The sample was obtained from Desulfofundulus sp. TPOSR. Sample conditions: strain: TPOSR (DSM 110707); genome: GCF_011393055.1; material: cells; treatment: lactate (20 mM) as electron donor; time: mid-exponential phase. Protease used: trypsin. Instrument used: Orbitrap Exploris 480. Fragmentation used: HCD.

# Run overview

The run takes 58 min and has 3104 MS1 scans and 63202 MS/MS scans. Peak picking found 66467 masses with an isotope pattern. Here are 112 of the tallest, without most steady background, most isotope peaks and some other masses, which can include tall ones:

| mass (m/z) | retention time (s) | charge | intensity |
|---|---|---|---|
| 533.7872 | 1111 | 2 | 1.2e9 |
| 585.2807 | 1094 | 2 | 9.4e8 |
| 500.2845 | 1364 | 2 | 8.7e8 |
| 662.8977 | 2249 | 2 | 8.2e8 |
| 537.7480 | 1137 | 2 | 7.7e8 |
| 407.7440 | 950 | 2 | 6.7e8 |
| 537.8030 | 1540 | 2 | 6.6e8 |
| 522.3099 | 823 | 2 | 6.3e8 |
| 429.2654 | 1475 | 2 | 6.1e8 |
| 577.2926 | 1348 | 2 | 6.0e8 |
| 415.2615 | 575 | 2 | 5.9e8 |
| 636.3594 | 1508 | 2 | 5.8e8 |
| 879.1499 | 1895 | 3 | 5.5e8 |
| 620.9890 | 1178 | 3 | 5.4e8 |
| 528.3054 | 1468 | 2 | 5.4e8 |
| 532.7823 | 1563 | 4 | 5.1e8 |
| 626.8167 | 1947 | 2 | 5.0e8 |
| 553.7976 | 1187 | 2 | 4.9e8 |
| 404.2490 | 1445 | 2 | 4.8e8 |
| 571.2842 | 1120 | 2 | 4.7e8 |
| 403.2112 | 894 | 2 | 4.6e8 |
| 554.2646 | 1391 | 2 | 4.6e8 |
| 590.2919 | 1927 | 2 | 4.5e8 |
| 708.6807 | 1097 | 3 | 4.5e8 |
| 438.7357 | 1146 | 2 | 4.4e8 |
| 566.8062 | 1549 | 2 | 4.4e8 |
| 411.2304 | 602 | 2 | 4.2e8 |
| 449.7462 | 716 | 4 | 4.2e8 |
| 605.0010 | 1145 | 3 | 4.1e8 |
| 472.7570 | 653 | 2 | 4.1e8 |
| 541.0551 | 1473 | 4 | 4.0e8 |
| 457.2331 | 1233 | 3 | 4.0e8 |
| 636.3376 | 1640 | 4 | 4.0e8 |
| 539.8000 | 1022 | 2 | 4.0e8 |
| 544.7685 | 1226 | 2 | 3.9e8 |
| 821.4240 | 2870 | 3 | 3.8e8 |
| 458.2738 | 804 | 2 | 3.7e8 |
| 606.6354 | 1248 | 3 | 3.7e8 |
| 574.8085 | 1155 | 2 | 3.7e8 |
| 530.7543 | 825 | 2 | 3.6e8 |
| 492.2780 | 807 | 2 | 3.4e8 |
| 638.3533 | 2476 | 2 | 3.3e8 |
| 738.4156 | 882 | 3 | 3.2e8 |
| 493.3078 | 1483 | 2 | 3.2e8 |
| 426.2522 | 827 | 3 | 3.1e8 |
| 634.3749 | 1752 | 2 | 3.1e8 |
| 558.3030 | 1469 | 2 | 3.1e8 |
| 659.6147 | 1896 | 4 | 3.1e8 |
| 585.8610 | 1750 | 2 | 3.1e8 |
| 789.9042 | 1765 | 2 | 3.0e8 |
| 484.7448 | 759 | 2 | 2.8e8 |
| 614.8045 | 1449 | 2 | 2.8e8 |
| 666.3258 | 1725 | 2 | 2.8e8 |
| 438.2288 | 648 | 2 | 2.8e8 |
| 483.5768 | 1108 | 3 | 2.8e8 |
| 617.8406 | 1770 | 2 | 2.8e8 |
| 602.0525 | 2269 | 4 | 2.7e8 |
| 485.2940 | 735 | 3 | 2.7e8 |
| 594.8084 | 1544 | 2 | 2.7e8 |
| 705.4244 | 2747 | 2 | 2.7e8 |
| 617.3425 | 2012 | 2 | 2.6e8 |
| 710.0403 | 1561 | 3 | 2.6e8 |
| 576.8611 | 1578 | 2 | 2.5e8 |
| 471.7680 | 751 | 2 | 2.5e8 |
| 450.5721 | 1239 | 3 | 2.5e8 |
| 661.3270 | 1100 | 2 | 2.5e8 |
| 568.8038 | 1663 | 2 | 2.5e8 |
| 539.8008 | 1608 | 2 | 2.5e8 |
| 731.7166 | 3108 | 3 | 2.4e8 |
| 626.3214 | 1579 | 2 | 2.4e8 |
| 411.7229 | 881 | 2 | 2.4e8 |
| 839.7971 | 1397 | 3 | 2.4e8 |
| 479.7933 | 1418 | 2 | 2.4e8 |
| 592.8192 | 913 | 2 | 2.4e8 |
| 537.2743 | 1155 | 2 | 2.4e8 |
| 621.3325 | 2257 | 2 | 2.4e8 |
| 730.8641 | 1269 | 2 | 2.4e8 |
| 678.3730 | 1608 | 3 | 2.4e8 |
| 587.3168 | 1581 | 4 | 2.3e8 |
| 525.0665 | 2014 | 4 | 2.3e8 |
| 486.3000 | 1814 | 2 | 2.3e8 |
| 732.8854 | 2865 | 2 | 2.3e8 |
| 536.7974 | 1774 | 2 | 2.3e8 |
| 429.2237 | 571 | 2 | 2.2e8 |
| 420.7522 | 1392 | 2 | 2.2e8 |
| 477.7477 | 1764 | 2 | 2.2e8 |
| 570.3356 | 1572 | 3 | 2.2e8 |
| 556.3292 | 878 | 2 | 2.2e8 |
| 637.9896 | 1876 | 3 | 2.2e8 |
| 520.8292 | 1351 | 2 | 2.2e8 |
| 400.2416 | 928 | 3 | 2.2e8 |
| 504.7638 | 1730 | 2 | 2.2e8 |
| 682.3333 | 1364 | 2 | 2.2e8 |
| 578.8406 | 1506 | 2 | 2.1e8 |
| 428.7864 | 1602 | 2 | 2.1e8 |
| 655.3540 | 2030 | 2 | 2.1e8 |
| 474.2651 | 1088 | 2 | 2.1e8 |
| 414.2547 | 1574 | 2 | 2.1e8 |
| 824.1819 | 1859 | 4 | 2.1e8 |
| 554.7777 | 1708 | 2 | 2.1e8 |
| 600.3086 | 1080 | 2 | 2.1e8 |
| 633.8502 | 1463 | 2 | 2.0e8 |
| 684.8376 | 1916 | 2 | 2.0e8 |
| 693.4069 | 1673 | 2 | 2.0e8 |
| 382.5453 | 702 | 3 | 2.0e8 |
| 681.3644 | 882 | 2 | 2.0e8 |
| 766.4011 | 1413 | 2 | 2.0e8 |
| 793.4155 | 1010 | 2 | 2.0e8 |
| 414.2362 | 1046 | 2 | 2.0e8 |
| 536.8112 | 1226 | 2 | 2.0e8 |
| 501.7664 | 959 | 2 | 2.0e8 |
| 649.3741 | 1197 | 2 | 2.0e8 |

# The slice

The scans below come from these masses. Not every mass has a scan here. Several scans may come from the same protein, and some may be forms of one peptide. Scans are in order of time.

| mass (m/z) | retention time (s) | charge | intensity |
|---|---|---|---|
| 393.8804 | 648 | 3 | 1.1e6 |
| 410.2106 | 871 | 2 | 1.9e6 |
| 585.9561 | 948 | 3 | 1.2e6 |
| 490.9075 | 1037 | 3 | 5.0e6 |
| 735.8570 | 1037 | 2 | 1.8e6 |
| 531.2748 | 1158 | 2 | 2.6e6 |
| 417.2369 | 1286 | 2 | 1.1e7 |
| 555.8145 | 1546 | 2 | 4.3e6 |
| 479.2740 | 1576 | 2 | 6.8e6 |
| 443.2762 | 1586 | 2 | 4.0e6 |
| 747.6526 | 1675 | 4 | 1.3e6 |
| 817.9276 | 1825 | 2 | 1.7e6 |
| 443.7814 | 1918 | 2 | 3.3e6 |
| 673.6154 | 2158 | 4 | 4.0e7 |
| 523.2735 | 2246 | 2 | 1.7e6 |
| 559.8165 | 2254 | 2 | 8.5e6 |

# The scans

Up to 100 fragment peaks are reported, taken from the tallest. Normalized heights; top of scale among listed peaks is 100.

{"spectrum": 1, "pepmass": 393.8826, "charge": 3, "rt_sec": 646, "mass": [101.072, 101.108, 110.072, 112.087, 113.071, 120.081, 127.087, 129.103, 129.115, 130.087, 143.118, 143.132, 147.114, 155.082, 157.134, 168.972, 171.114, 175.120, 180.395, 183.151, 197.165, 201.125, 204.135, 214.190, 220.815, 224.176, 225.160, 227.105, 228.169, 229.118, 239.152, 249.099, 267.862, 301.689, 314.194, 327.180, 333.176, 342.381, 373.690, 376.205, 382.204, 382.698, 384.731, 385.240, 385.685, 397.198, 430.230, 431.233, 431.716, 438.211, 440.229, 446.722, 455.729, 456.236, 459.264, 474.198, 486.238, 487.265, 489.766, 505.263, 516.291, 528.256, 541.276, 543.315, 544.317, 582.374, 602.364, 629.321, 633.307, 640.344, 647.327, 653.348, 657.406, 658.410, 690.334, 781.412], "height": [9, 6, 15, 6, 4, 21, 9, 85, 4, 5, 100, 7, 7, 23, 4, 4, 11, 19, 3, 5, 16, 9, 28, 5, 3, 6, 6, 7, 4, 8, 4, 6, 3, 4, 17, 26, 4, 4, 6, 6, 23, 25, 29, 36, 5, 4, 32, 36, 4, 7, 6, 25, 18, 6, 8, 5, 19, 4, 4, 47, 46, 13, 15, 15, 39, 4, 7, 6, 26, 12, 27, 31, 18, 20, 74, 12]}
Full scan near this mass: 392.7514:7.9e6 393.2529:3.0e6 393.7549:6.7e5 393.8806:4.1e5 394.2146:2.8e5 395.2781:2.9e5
Putative peptide: no confident match

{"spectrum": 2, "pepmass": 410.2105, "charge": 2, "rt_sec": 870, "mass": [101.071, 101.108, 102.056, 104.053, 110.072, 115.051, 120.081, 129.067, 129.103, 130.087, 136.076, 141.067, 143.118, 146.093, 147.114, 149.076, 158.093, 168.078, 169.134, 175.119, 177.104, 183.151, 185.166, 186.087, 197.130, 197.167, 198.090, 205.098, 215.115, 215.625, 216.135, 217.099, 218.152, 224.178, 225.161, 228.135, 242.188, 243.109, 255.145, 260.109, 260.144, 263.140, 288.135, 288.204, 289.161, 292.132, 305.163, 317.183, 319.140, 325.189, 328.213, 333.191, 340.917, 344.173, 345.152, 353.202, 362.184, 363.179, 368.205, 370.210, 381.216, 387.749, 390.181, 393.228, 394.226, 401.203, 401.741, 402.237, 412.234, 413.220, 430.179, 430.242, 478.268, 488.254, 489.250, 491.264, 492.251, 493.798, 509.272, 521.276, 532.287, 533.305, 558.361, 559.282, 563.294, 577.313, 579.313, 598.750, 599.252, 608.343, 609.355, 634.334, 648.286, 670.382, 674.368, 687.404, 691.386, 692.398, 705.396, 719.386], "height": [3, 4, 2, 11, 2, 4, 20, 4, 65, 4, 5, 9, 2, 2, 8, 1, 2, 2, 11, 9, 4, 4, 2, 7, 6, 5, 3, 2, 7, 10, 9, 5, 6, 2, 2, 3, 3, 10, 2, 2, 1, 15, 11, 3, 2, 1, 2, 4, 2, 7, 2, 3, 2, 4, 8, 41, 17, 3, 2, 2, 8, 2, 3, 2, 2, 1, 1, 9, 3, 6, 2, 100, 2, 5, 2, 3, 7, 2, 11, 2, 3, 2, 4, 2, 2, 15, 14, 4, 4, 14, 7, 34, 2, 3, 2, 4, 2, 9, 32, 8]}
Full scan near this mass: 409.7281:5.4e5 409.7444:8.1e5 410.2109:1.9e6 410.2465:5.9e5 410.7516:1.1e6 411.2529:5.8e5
Putative peptide: GGAGFPTGR
Chance of being right: 99%
Fragment assignments:
175.119 → y1
333.191 → y3
430.242 → y4
215.625 → y4++
577.313 → y5
289.161 → y5++
634.334 → y6
115.051 → b2
186.087 → b3
243.109 → b4
390.181 → b5
215.115 → y2-NH3
412.234 → y4-H2O
413.220 → y4-NH3
168.078 → b3-H2O
158.093 → a3
362.184 → a5
401.203 → prec-H2O++
120.081 → F immonium

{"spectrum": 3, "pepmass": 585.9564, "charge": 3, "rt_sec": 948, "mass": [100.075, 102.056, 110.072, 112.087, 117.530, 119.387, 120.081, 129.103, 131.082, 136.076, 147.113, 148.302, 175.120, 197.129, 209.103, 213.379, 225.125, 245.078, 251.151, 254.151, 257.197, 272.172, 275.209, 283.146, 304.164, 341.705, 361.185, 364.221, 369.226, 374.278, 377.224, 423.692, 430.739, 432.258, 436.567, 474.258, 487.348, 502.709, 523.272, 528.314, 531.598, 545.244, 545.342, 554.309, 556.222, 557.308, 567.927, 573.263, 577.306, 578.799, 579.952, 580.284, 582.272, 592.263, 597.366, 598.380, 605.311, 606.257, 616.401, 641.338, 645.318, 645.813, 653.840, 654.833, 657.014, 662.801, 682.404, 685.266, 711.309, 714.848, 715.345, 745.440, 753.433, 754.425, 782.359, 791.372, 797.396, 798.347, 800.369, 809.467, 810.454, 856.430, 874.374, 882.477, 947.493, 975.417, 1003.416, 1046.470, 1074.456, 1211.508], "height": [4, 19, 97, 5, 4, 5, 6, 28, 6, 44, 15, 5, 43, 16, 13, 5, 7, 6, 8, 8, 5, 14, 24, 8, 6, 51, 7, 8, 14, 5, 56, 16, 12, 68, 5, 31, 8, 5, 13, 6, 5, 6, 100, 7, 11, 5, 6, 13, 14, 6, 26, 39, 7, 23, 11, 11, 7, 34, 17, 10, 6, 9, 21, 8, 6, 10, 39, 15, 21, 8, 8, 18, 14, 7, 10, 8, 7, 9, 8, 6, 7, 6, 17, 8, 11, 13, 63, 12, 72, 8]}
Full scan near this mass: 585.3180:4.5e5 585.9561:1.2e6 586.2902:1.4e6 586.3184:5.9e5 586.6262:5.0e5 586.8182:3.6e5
Putative peptide: YFRDEYEAHIKER
Chance of being right: 99%
Fragment assignments:
175.120 → y1
304.164 → y2
432.258 → y3
545.342 → y4
682.404 → y5
341.705 → y5++
753.433 → y6
377.224 → y6++
882.477 → y7
523.272 → y8++
645.318 → y10++
531.598 → y12+++
582.272 → b4
711.309 → b5
874.374 → b6
1003.416 → b7
1074.456 → b8
1211.508 → b9
606.257 → b9++
662.801 → b10++
791.372 → b12++
528.314 → y4-NH3
578.799 → y9-H2O++
714.848 → y11-NH3++
782.359 → b12-H2O++
283.146 → a2
975.417 → a7
579.952 → prec-H2O+++
580.284 → prec-NH3+++
209.103 → internal AH
245.078 → internal DE
251.151 → internal HI
102.056 → E immonium
110.072 → H immonium
112.087 → R-NH3 immonium
120.081 → F immonium
136.076 → Y immonium
715.345 → y11-NH3++ 13C

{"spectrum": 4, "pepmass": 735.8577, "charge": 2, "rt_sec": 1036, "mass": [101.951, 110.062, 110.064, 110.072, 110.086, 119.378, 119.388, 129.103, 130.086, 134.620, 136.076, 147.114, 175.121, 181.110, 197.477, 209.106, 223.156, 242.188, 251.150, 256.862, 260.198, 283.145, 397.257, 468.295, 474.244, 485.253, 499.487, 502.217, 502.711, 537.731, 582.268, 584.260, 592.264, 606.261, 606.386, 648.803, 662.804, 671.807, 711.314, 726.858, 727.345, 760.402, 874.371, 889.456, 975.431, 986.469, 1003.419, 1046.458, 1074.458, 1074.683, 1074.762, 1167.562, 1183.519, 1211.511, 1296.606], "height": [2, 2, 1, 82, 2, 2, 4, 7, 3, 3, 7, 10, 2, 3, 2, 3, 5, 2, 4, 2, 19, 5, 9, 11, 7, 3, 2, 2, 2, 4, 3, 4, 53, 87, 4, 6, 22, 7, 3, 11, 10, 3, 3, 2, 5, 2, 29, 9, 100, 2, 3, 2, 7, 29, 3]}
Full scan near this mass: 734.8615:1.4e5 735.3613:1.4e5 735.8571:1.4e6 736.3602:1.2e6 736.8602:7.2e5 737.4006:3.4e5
Compared with scan 3, this peptide measures about 285.15 Da lighter. Recurring here: scan 3's b4, b5, b6, b7, b8, b9, b9++ and b10++. Moved by the same mass: scan 3's y3 to 147.114 (y1 here), y4 to 260.198 (y2 here), y5 to 397.257 (y3 here), y6 to 468.295 (y4 here).
Putative peptide: YFRDEYEAHIK
Chance of being right: 99%
Fragment assignments:
147.114 → y1
260.198 → y2
397.257 → y3
468.295 → y4
760.402 → y6
582.268 → b4
711.314 → b5
874.371 → b6
1003.419 → b7
502.217 → b7++
1074.458 → b8
537.731 → b8++
1211.511 → b9
606.261 → b9++
662.804 → b10++
129.103 → y1-H2O
130.086 → y1-NH3
242.188 → y2-H2O
986.469 → y8-H2O
283.145 → a2
975.431 → a7
1046.458 → a8
1183.519 → a9
726.858 → prec-H2O++
727.345 → prec-NH3++
181.110 → internal AH-CO
209.106 → internal AH
223.156 → internal HI-CO
251.150 → internal HI
110.072 → H immonium
136.076 → Y immonium

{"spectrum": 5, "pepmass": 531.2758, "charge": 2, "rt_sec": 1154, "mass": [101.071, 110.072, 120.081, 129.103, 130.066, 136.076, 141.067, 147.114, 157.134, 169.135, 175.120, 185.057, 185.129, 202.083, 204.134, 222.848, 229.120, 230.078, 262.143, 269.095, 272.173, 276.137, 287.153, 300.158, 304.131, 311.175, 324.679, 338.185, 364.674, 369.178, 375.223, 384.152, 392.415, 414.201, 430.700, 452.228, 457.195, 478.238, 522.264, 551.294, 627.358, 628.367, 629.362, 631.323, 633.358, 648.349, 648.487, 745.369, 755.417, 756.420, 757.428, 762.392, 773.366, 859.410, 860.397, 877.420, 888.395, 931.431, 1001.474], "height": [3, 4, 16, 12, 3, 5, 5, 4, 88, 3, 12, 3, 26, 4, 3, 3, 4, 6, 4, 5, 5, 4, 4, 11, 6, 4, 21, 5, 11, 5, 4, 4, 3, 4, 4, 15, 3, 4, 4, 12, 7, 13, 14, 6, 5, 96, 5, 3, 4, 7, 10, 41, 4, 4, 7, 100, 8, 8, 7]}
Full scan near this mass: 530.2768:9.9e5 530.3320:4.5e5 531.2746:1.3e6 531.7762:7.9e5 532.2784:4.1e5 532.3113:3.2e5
Putative peptide: AIDNPVNYR
Chance of being right: 99%
Fragment assignments:
175.120 → y1
338.185 → y2
452.228 → y3
551.294 → y4
648.349 → y5
324.679 → y5++
762.392 → y6
877.420 → y7
185.129 → b2
300.158 → b3
414.201 → b4
631.323 → y5-NH3
745.369 → y6-NH3
859.410 → y7-H2O
860.397 → y7-NH3
430.700 → y7-NH3++
157.134 → a2
522.264 → prec-H2O++
202.083 → internal DN-CO
229.120 → internal ID
230.078 → internal DN
311.175 → internal NPV
136.076 → Y immonium

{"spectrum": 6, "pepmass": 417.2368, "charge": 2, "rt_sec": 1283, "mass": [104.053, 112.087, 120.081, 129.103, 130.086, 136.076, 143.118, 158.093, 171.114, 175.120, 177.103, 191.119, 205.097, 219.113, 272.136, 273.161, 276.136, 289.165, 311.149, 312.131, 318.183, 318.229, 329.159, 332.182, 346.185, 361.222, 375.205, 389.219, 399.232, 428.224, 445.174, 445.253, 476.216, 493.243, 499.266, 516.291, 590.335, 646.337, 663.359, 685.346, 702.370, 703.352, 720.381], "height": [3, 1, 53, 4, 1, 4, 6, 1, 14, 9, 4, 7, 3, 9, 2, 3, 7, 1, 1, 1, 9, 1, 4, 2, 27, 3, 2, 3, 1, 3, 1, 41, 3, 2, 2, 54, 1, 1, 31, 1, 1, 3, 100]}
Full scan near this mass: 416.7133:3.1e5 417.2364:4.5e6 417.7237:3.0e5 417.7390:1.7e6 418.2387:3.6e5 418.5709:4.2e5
Putative peptide: IGFAVGNR
Chance of being right: 99%
Fragment assignments:
175.120 → y1
289.165 → y2
346.185 → y3
445.253 → y4
516.291 → y5
663.359 → y6
332.182 → y6++
720.381 → y7
171.114 → b2
318.183 → b3
389.219 → b4
158.093 → y1-NH3
272.136 → y2-NH3
329.159 → y3-NH3
428.224 → y4-NH3
499.266 → y5-NH3
646.337 → y6-NH3
703.352 → y7-NH3
143.118 → a2
361.222 → a4
177.103 → internal GF-CO
191.119 → internal FA-CO
205.097 → internal GF
219.113 → internal FA
276.136 → internal GFA
375.205 → internal GFAV
112.087 → R-NH3 immonium
120.081 → F immonium

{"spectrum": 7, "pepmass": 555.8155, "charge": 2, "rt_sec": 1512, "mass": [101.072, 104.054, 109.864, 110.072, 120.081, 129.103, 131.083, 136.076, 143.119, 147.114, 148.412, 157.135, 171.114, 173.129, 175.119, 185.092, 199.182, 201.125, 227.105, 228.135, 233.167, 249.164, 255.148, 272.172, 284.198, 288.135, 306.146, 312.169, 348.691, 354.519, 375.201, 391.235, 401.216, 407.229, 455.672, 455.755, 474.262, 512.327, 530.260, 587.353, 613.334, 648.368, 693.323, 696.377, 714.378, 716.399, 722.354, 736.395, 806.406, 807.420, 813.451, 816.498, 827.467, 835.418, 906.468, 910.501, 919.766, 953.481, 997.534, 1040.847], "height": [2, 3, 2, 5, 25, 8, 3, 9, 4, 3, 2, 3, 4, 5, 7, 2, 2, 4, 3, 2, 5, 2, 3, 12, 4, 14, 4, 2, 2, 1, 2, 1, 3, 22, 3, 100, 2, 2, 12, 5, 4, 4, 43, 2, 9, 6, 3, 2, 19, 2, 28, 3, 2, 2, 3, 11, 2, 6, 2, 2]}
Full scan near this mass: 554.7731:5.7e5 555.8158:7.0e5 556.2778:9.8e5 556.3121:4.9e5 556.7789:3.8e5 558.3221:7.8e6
Putative peptide: LSPPELVAER
Chance of being right: 99%
Fragment assignments:
175.119 → y1
375.201 → y3
474.262 → y4
587.353 → y5
716.399 → y6
813.451 → y7
407.229 → y7++
910.501 → y8
455.755 → y8++
997.534 → y9
201.125 → b2
173.129 → a2
143.119 → internal VA-CO
171.114 → internal VA
185.092 → internal SP
227.105 → internal PE
284.198 → internal LVA
Further peaks fit a co-eluting peptide: GTFLYEEPR (2+, m/z 556.28): y2 272.172, b3 306.146, y3 401.216, y4 530.260, y5 693.323, y6 806.406, y7 953.481

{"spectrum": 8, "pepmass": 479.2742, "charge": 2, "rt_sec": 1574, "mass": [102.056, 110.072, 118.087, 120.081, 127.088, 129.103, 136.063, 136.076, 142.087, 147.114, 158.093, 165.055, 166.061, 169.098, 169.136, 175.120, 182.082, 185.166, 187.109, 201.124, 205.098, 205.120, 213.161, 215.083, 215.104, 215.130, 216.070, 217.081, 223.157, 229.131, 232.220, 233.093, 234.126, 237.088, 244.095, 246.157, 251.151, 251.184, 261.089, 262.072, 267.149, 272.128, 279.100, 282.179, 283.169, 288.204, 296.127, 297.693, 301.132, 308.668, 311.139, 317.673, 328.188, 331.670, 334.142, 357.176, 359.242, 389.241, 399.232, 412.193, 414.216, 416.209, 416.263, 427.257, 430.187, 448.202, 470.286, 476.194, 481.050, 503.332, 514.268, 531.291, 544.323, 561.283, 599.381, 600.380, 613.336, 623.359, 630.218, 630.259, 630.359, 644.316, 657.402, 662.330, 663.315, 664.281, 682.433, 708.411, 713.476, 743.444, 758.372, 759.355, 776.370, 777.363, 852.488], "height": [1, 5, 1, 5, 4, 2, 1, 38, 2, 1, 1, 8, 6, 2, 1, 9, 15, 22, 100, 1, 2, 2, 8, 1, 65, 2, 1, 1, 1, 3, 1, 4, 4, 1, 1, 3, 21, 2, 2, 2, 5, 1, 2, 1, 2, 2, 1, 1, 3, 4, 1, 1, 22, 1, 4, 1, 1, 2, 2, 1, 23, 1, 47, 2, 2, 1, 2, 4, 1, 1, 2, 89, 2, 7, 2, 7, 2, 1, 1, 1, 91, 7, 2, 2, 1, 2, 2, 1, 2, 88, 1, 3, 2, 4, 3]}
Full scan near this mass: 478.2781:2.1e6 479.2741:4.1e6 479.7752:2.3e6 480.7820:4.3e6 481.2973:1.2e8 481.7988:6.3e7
Putative peptide: DVLVDGLAR
Chance of being right: 99%
Fragment assignments:
175.120 → y1
246.157 → y2
359.242 → y3
416.263 → y4
531.291 → y5
630.359 → y6
743.444 → y7
215.104 → b2
328.188 → b3
427.257 → b4
158.093 → y1-NH3
229.131 → y2-NH3
399.232 → y4-NH3
514.268 → y5-NH3
613.336 → y6-NH3
187.109 → a2
185.166 → internal VL-CO
213.161 → internal VL
272.128 → internal VDG
357.176 → internal DGLA

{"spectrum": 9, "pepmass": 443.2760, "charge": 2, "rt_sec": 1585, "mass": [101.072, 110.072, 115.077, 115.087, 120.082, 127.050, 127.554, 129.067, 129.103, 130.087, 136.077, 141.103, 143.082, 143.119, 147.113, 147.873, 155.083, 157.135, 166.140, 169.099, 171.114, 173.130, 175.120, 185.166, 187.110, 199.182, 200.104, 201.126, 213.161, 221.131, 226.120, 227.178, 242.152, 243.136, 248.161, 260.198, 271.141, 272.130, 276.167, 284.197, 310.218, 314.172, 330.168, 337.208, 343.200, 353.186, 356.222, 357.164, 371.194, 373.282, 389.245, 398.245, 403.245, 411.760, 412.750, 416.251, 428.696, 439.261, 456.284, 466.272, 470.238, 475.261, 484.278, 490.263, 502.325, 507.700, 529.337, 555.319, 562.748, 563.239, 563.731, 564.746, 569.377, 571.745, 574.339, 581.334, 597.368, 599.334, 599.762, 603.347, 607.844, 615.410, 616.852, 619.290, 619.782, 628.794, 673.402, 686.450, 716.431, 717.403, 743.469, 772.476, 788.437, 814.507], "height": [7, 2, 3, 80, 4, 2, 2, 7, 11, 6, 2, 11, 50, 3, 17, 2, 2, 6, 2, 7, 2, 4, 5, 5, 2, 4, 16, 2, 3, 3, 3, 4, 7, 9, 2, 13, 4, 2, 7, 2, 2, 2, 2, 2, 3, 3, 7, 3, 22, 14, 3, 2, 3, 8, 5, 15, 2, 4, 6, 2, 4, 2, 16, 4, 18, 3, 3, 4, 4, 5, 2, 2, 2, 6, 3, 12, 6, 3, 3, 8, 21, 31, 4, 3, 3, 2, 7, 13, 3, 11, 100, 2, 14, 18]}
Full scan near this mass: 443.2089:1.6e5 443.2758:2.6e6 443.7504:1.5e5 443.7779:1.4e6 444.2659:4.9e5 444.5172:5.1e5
Putative peptide: AAGALEILK
Chance of being right: 99%
Fragment assignments:
147.113 → y1
260.198 → y2
373.282 → y3
502.325 → y4
615.410 → y5
686.450 → y6
743.469 → y7
814.507 → y8
143.082 → b2
200.104 → b3
271.141 → b4
129.103 → y1-H2O
130.087 → y1-NH3
115.087 → a2
101.072 → internal AG-CO
129.067 → internal AG
199.182 → internal IL-CO
227.178 → internal IL
242.152 → internal GAL
243.136 → internal LE
314.172 → internal ALE
356.222 → internal LEI
371.194 → internal GALE

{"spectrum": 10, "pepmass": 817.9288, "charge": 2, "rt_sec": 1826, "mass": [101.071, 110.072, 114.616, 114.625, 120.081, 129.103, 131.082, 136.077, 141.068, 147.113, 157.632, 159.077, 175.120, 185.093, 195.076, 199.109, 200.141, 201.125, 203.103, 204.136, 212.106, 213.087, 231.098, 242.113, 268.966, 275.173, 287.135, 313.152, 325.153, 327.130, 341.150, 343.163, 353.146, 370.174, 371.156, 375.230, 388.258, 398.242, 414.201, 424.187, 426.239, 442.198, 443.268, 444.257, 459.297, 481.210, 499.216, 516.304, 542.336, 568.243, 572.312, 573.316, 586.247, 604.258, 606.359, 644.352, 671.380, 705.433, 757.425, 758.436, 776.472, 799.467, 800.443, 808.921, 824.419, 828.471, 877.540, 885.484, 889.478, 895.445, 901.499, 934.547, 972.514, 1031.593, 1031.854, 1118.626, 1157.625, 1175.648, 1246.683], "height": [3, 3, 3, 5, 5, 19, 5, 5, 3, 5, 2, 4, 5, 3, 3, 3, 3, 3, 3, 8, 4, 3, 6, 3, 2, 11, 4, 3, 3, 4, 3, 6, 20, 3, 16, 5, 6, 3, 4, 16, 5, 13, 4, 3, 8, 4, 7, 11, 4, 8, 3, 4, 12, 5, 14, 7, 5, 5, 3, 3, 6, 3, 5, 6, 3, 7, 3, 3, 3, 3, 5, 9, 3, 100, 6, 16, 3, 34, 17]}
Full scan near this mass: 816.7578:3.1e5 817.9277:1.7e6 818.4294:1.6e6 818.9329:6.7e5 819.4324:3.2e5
Putative peptide: ETGTAGSPGTAVFALAGK
Chance of being right: 99%
Fragment assignments:
147.113 → y1
204.136 → y2
275.173 → y3
388.258 → y4
459.297 → y5
606.359 → y6
705.433 → y7
776.472 → y8
934.547 → y10
1031.593 → y11
516.304 → y11++
1118.626 → y12
1175.648 → y13
1246.683 → y14
231.098 → b2
604.258 → b7
129.103 → y1-H2O
1157.625 → y13-H2O
213.087 → b2-H2O
371.156 → b4-H2O
442.198 → b5-H2O
499.216 → b6-H2O
586.247 → b7-H2O
203.103 → a2
808.921 → prec-H2O++
131.082 → internal TG-CO
141.068 → internal TG-H2O
159.077 → internal TG
185.093 → internal SP
242.113 → internal GSP
287.135 → internal GTAG
313.152 → internal AGSP
343.163 → internal SPGT
426.239 → internal PGTAV
120.081 → F immonium

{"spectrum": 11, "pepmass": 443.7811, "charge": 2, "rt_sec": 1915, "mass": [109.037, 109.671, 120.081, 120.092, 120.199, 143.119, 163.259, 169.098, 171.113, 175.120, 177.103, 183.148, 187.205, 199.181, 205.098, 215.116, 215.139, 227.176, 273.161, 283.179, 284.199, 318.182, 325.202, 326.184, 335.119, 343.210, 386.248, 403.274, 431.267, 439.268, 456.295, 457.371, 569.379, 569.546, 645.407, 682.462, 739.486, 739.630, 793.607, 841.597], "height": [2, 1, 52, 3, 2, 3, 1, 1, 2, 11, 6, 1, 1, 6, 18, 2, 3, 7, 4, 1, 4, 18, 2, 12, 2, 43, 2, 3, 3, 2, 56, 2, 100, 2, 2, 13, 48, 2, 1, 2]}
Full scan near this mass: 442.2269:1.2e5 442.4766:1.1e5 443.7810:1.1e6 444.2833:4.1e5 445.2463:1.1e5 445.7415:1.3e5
Putative peptide: FAVILPAR
Chance of being right: 99%
Fragment assignments:
175.120 → y1
343.210 → y3
456.295 → y4
569.379 → y5
739.486 → y7
318.182 → b3
431.267 → b4
325.202 → y3-H2O
326.184 → y3-NH3
439.268 → y4-NH3
403.274 → a4
143.119 → internal AV-CO
169.098 → internal PA
171.113 → internal AV
199.181 → internal IL-CO
227.176 → internal IL
284.199 → internal AVI
120.081 → F immonium

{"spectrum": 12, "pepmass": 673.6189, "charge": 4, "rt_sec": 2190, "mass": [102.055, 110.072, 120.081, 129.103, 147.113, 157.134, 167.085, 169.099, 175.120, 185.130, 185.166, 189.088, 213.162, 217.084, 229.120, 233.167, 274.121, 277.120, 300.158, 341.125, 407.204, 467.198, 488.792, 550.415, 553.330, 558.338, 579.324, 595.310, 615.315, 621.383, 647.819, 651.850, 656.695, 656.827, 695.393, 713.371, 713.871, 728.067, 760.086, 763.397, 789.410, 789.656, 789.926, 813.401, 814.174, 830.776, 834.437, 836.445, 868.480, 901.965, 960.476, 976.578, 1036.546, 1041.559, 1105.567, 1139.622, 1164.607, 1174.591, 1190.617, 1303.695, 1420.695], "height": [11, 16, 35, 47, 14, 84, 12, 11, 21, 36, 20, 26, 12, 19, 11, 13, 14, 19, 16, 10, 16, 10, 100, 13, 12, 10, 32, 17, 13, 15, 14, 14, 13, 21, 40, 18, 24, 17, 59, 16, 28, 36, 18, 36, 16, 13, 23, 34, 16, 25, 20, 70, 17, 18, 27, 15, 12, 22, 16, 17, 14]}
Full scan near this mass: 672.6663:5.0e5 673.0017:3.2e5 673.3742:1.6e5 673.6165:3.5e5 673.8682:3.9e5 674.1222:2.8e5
Against scan 5, this peptide measures about 1629.91 Da heavier. The peaks in common include that scan's b2, b3 and y1. Shifted by that mass, divided by the ion's charge: scan 5's y5++ to 1139.622 (y20++ here).
Putative peptide: AIDNPVNYRYPLEGLPALHQALAR
Chance of being right: 90%
Fragment assignments:
175.120 → y1
558.338 → y5
695.393 → y6
976.578 → y9
488.792 → y9++
656.695 → y17+++
1041.559 → y18++
1139.622 → y20++
760.086 → y20+++
836.445 → y22+++
185.130 → b2
300.158 → b3
157.134 → a2
102.055 → E immonium
110.072 → H immonium

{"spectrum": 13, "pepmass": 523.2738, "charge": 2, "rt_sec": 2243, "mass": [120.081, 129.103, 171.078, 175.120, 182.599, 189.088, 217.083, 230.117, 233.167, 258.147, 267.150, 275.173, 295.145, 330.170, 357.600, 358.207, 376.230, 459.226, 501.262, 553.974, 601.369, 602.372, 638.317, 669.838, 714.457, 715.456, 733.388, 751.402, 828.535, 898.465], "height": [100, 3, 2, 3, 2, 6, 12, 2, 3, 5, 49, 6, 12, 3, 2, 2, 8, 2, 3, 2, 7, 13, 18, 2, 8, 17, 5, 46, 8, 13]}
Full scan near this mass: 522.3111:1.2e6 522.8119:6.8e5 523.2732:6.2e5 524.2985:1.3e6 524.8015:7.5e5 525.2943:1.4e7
Putative peptide: FFLDFTQK
Chance of being right: 98%
Fragment assignments:
275.173 → y2
638.317 → y5
751.402 → y6
898.465 → y7
295.145 → b2
129.103 → y1-H2O
258.147 → y2-NH3
358.207 → y3-H2O
733.388 → y6-H2O
267.150 → a2
120.081 → F immonium

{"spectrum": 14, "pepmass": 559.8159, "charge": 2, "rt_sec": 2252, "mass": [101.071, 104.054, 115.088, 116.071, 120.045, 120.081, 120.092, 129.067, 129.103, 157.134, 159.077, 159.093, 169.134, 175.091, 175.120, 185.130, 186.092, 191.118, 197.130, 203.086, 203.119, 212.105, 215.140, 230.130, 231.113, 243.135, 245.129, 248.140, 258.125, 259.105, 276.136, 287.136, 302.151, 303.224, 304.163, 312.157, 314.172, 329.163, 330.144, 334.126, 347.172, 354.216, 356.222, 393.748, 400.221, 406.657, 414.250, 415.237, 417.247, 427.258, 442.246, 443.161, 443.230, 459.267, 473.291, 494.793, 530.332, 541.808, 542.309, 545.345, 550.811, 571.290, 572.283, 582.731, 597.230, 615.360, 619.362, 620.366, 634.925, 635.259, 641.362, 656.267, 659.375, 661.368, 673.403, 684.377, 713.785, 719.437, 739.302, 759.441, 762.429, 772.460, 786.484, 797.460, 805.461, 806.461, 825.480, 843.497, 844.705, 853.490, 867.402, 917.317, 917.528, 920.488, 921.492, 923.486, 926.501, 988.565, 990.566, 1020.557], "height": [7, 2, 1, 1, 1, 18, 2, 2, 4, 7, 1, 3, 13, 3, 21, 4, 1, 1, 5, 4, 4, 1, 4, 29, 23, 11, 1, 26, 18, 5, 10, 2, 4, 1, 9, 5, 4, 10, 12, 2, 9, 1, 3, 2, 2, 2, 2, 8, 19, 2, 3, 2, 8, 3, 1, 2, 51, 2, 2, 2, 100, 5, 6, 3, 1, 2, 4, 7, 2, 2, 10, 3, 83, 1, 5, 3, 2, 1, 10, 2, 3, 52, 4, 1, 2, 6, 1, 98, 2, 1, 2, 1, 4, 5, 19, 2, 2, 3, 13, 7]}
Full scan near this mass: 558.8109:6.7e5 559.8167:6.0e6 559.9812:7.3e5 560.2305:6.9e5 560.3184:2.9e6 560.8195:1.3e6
Putative peptide: QFALELLER
Chance of being right: 99%
Fragment assignments:
175.120 → y1
304.163 → y2
417.247 → y3
530.332 → y4
659.375 → y5
772.460 → y6
843.497 → y7
990.566 → y8
276.136 → b2
347.172 → b3
287.136 → y2-NH3
400.221 → y3-NH3
641.362 → y5-H2O
825.480 → y7-H2O
258.125 → b2-H2O
259.105 → b2-NH3
329.163 → b3-H2O
330.144 → b3-NH3
442.246 → b4-H2O
443.230 → b4-NH3
571.290 → b5-H2O
684.377 → b6-H2O
797.460 → b7-H2O
926.501 → b8-H2O
101.071 → a1
248.140 → a2
550.811 → prec-H2O++
157.134 → internal AL-CO
185.130 → internal AL
215.140 → internal LE-CO
243.135 → internal LE
314.172 → internal ALE
356.222 → internal LEL
427.258 → internal ALEL
120.081 → F immonium

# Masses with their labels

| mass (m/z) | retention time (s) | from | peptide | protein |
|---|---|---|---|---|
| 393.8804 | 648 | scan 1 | unknown | - |
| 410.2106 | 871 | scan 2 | GGAGFPTGR | NADH-quinone oxidoreductase subunit F (A0A1M6G3T9) |
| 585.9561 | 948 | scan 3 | YFRDEYEAHIKER | NADH-quinone oxidoreductase subunit F (A0A1M6G3T9) |
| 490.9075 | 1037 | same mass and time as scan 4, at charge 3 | YFRDEYEAHIK | NADH-quinone oxidoreductase subunit F (A0A1M6G3T9) |
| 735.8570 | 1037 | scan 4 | YFRDEYEAHIK | NADH-quinone oxidoreductase subunit F (A0A1M6G3T9) |
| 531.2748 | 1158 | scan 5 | AIDNPVNYR | Aminotransferase (A0A1M6B9D4) |
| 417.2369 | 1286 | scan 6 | IGFAVGNR | Aminotransferase (A0A1M6B9D4) |
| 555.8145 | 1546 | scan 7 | LSPPELVAER | NADH-quinone oxidoreductase subunit F (A0A1M6G3T9) |
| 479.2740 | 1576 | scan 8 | DVLVDGLAR | Aminotransferase (A0A1M6B9D4) |
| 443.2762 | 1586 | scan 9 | AAGALEILK | NADH-quinone oxidoreductase subunit F (A0A1M6G3T9) |
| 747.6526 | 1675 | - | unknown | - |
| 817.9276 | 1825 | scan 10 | ETGTAGSPGTAVFALAGK | NADH-quinone oxidoreductase subunit F (A0A1M6G3T9) |
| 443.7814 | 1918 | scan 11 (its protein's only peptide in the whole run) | FAVILPAR | PAS domain S-box-containing protein/diguanylate cyclase (GGDEF) domain-containing protein (A0A1M6LQD4) (rests on one peptide) |
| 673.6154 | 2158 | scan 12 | AIDNPVNYRYPLEGLPALHQALAR | Aminotransferase (A0A1M6B9D4) |
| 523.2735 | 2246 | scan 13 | FFLDFTQK | NADH-quinone oxidoreductase subunit F (A0A1M6G3T9) |
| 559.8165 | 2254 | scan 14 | QFALELLER | Aminotransferase (A0A1M6B9D4) |

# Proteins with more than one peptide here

- Scans 2, 3, 4, 7, 9, 10 and 13: 7 peptides of NADH-quinone oxidoreductase subunit F (SAMN02745219_01617, A0A1M6G3T9, Desulfofundulus thermosubterraneus). These scans cover residues 41-49, 191-199, 365-382, 468-475, 540-552 and 623-632 of its 634 residues.
- Scans 5, 6, 8, 12 and 14: 5 peptides of Aminotransferase (SAMN02745219_00355, A0A1M6B9D4, Desulfofundulus thermosubterraneus). These scans cover residues 55-78, 246-253, 301-309 and 336-344 of its 388 residues.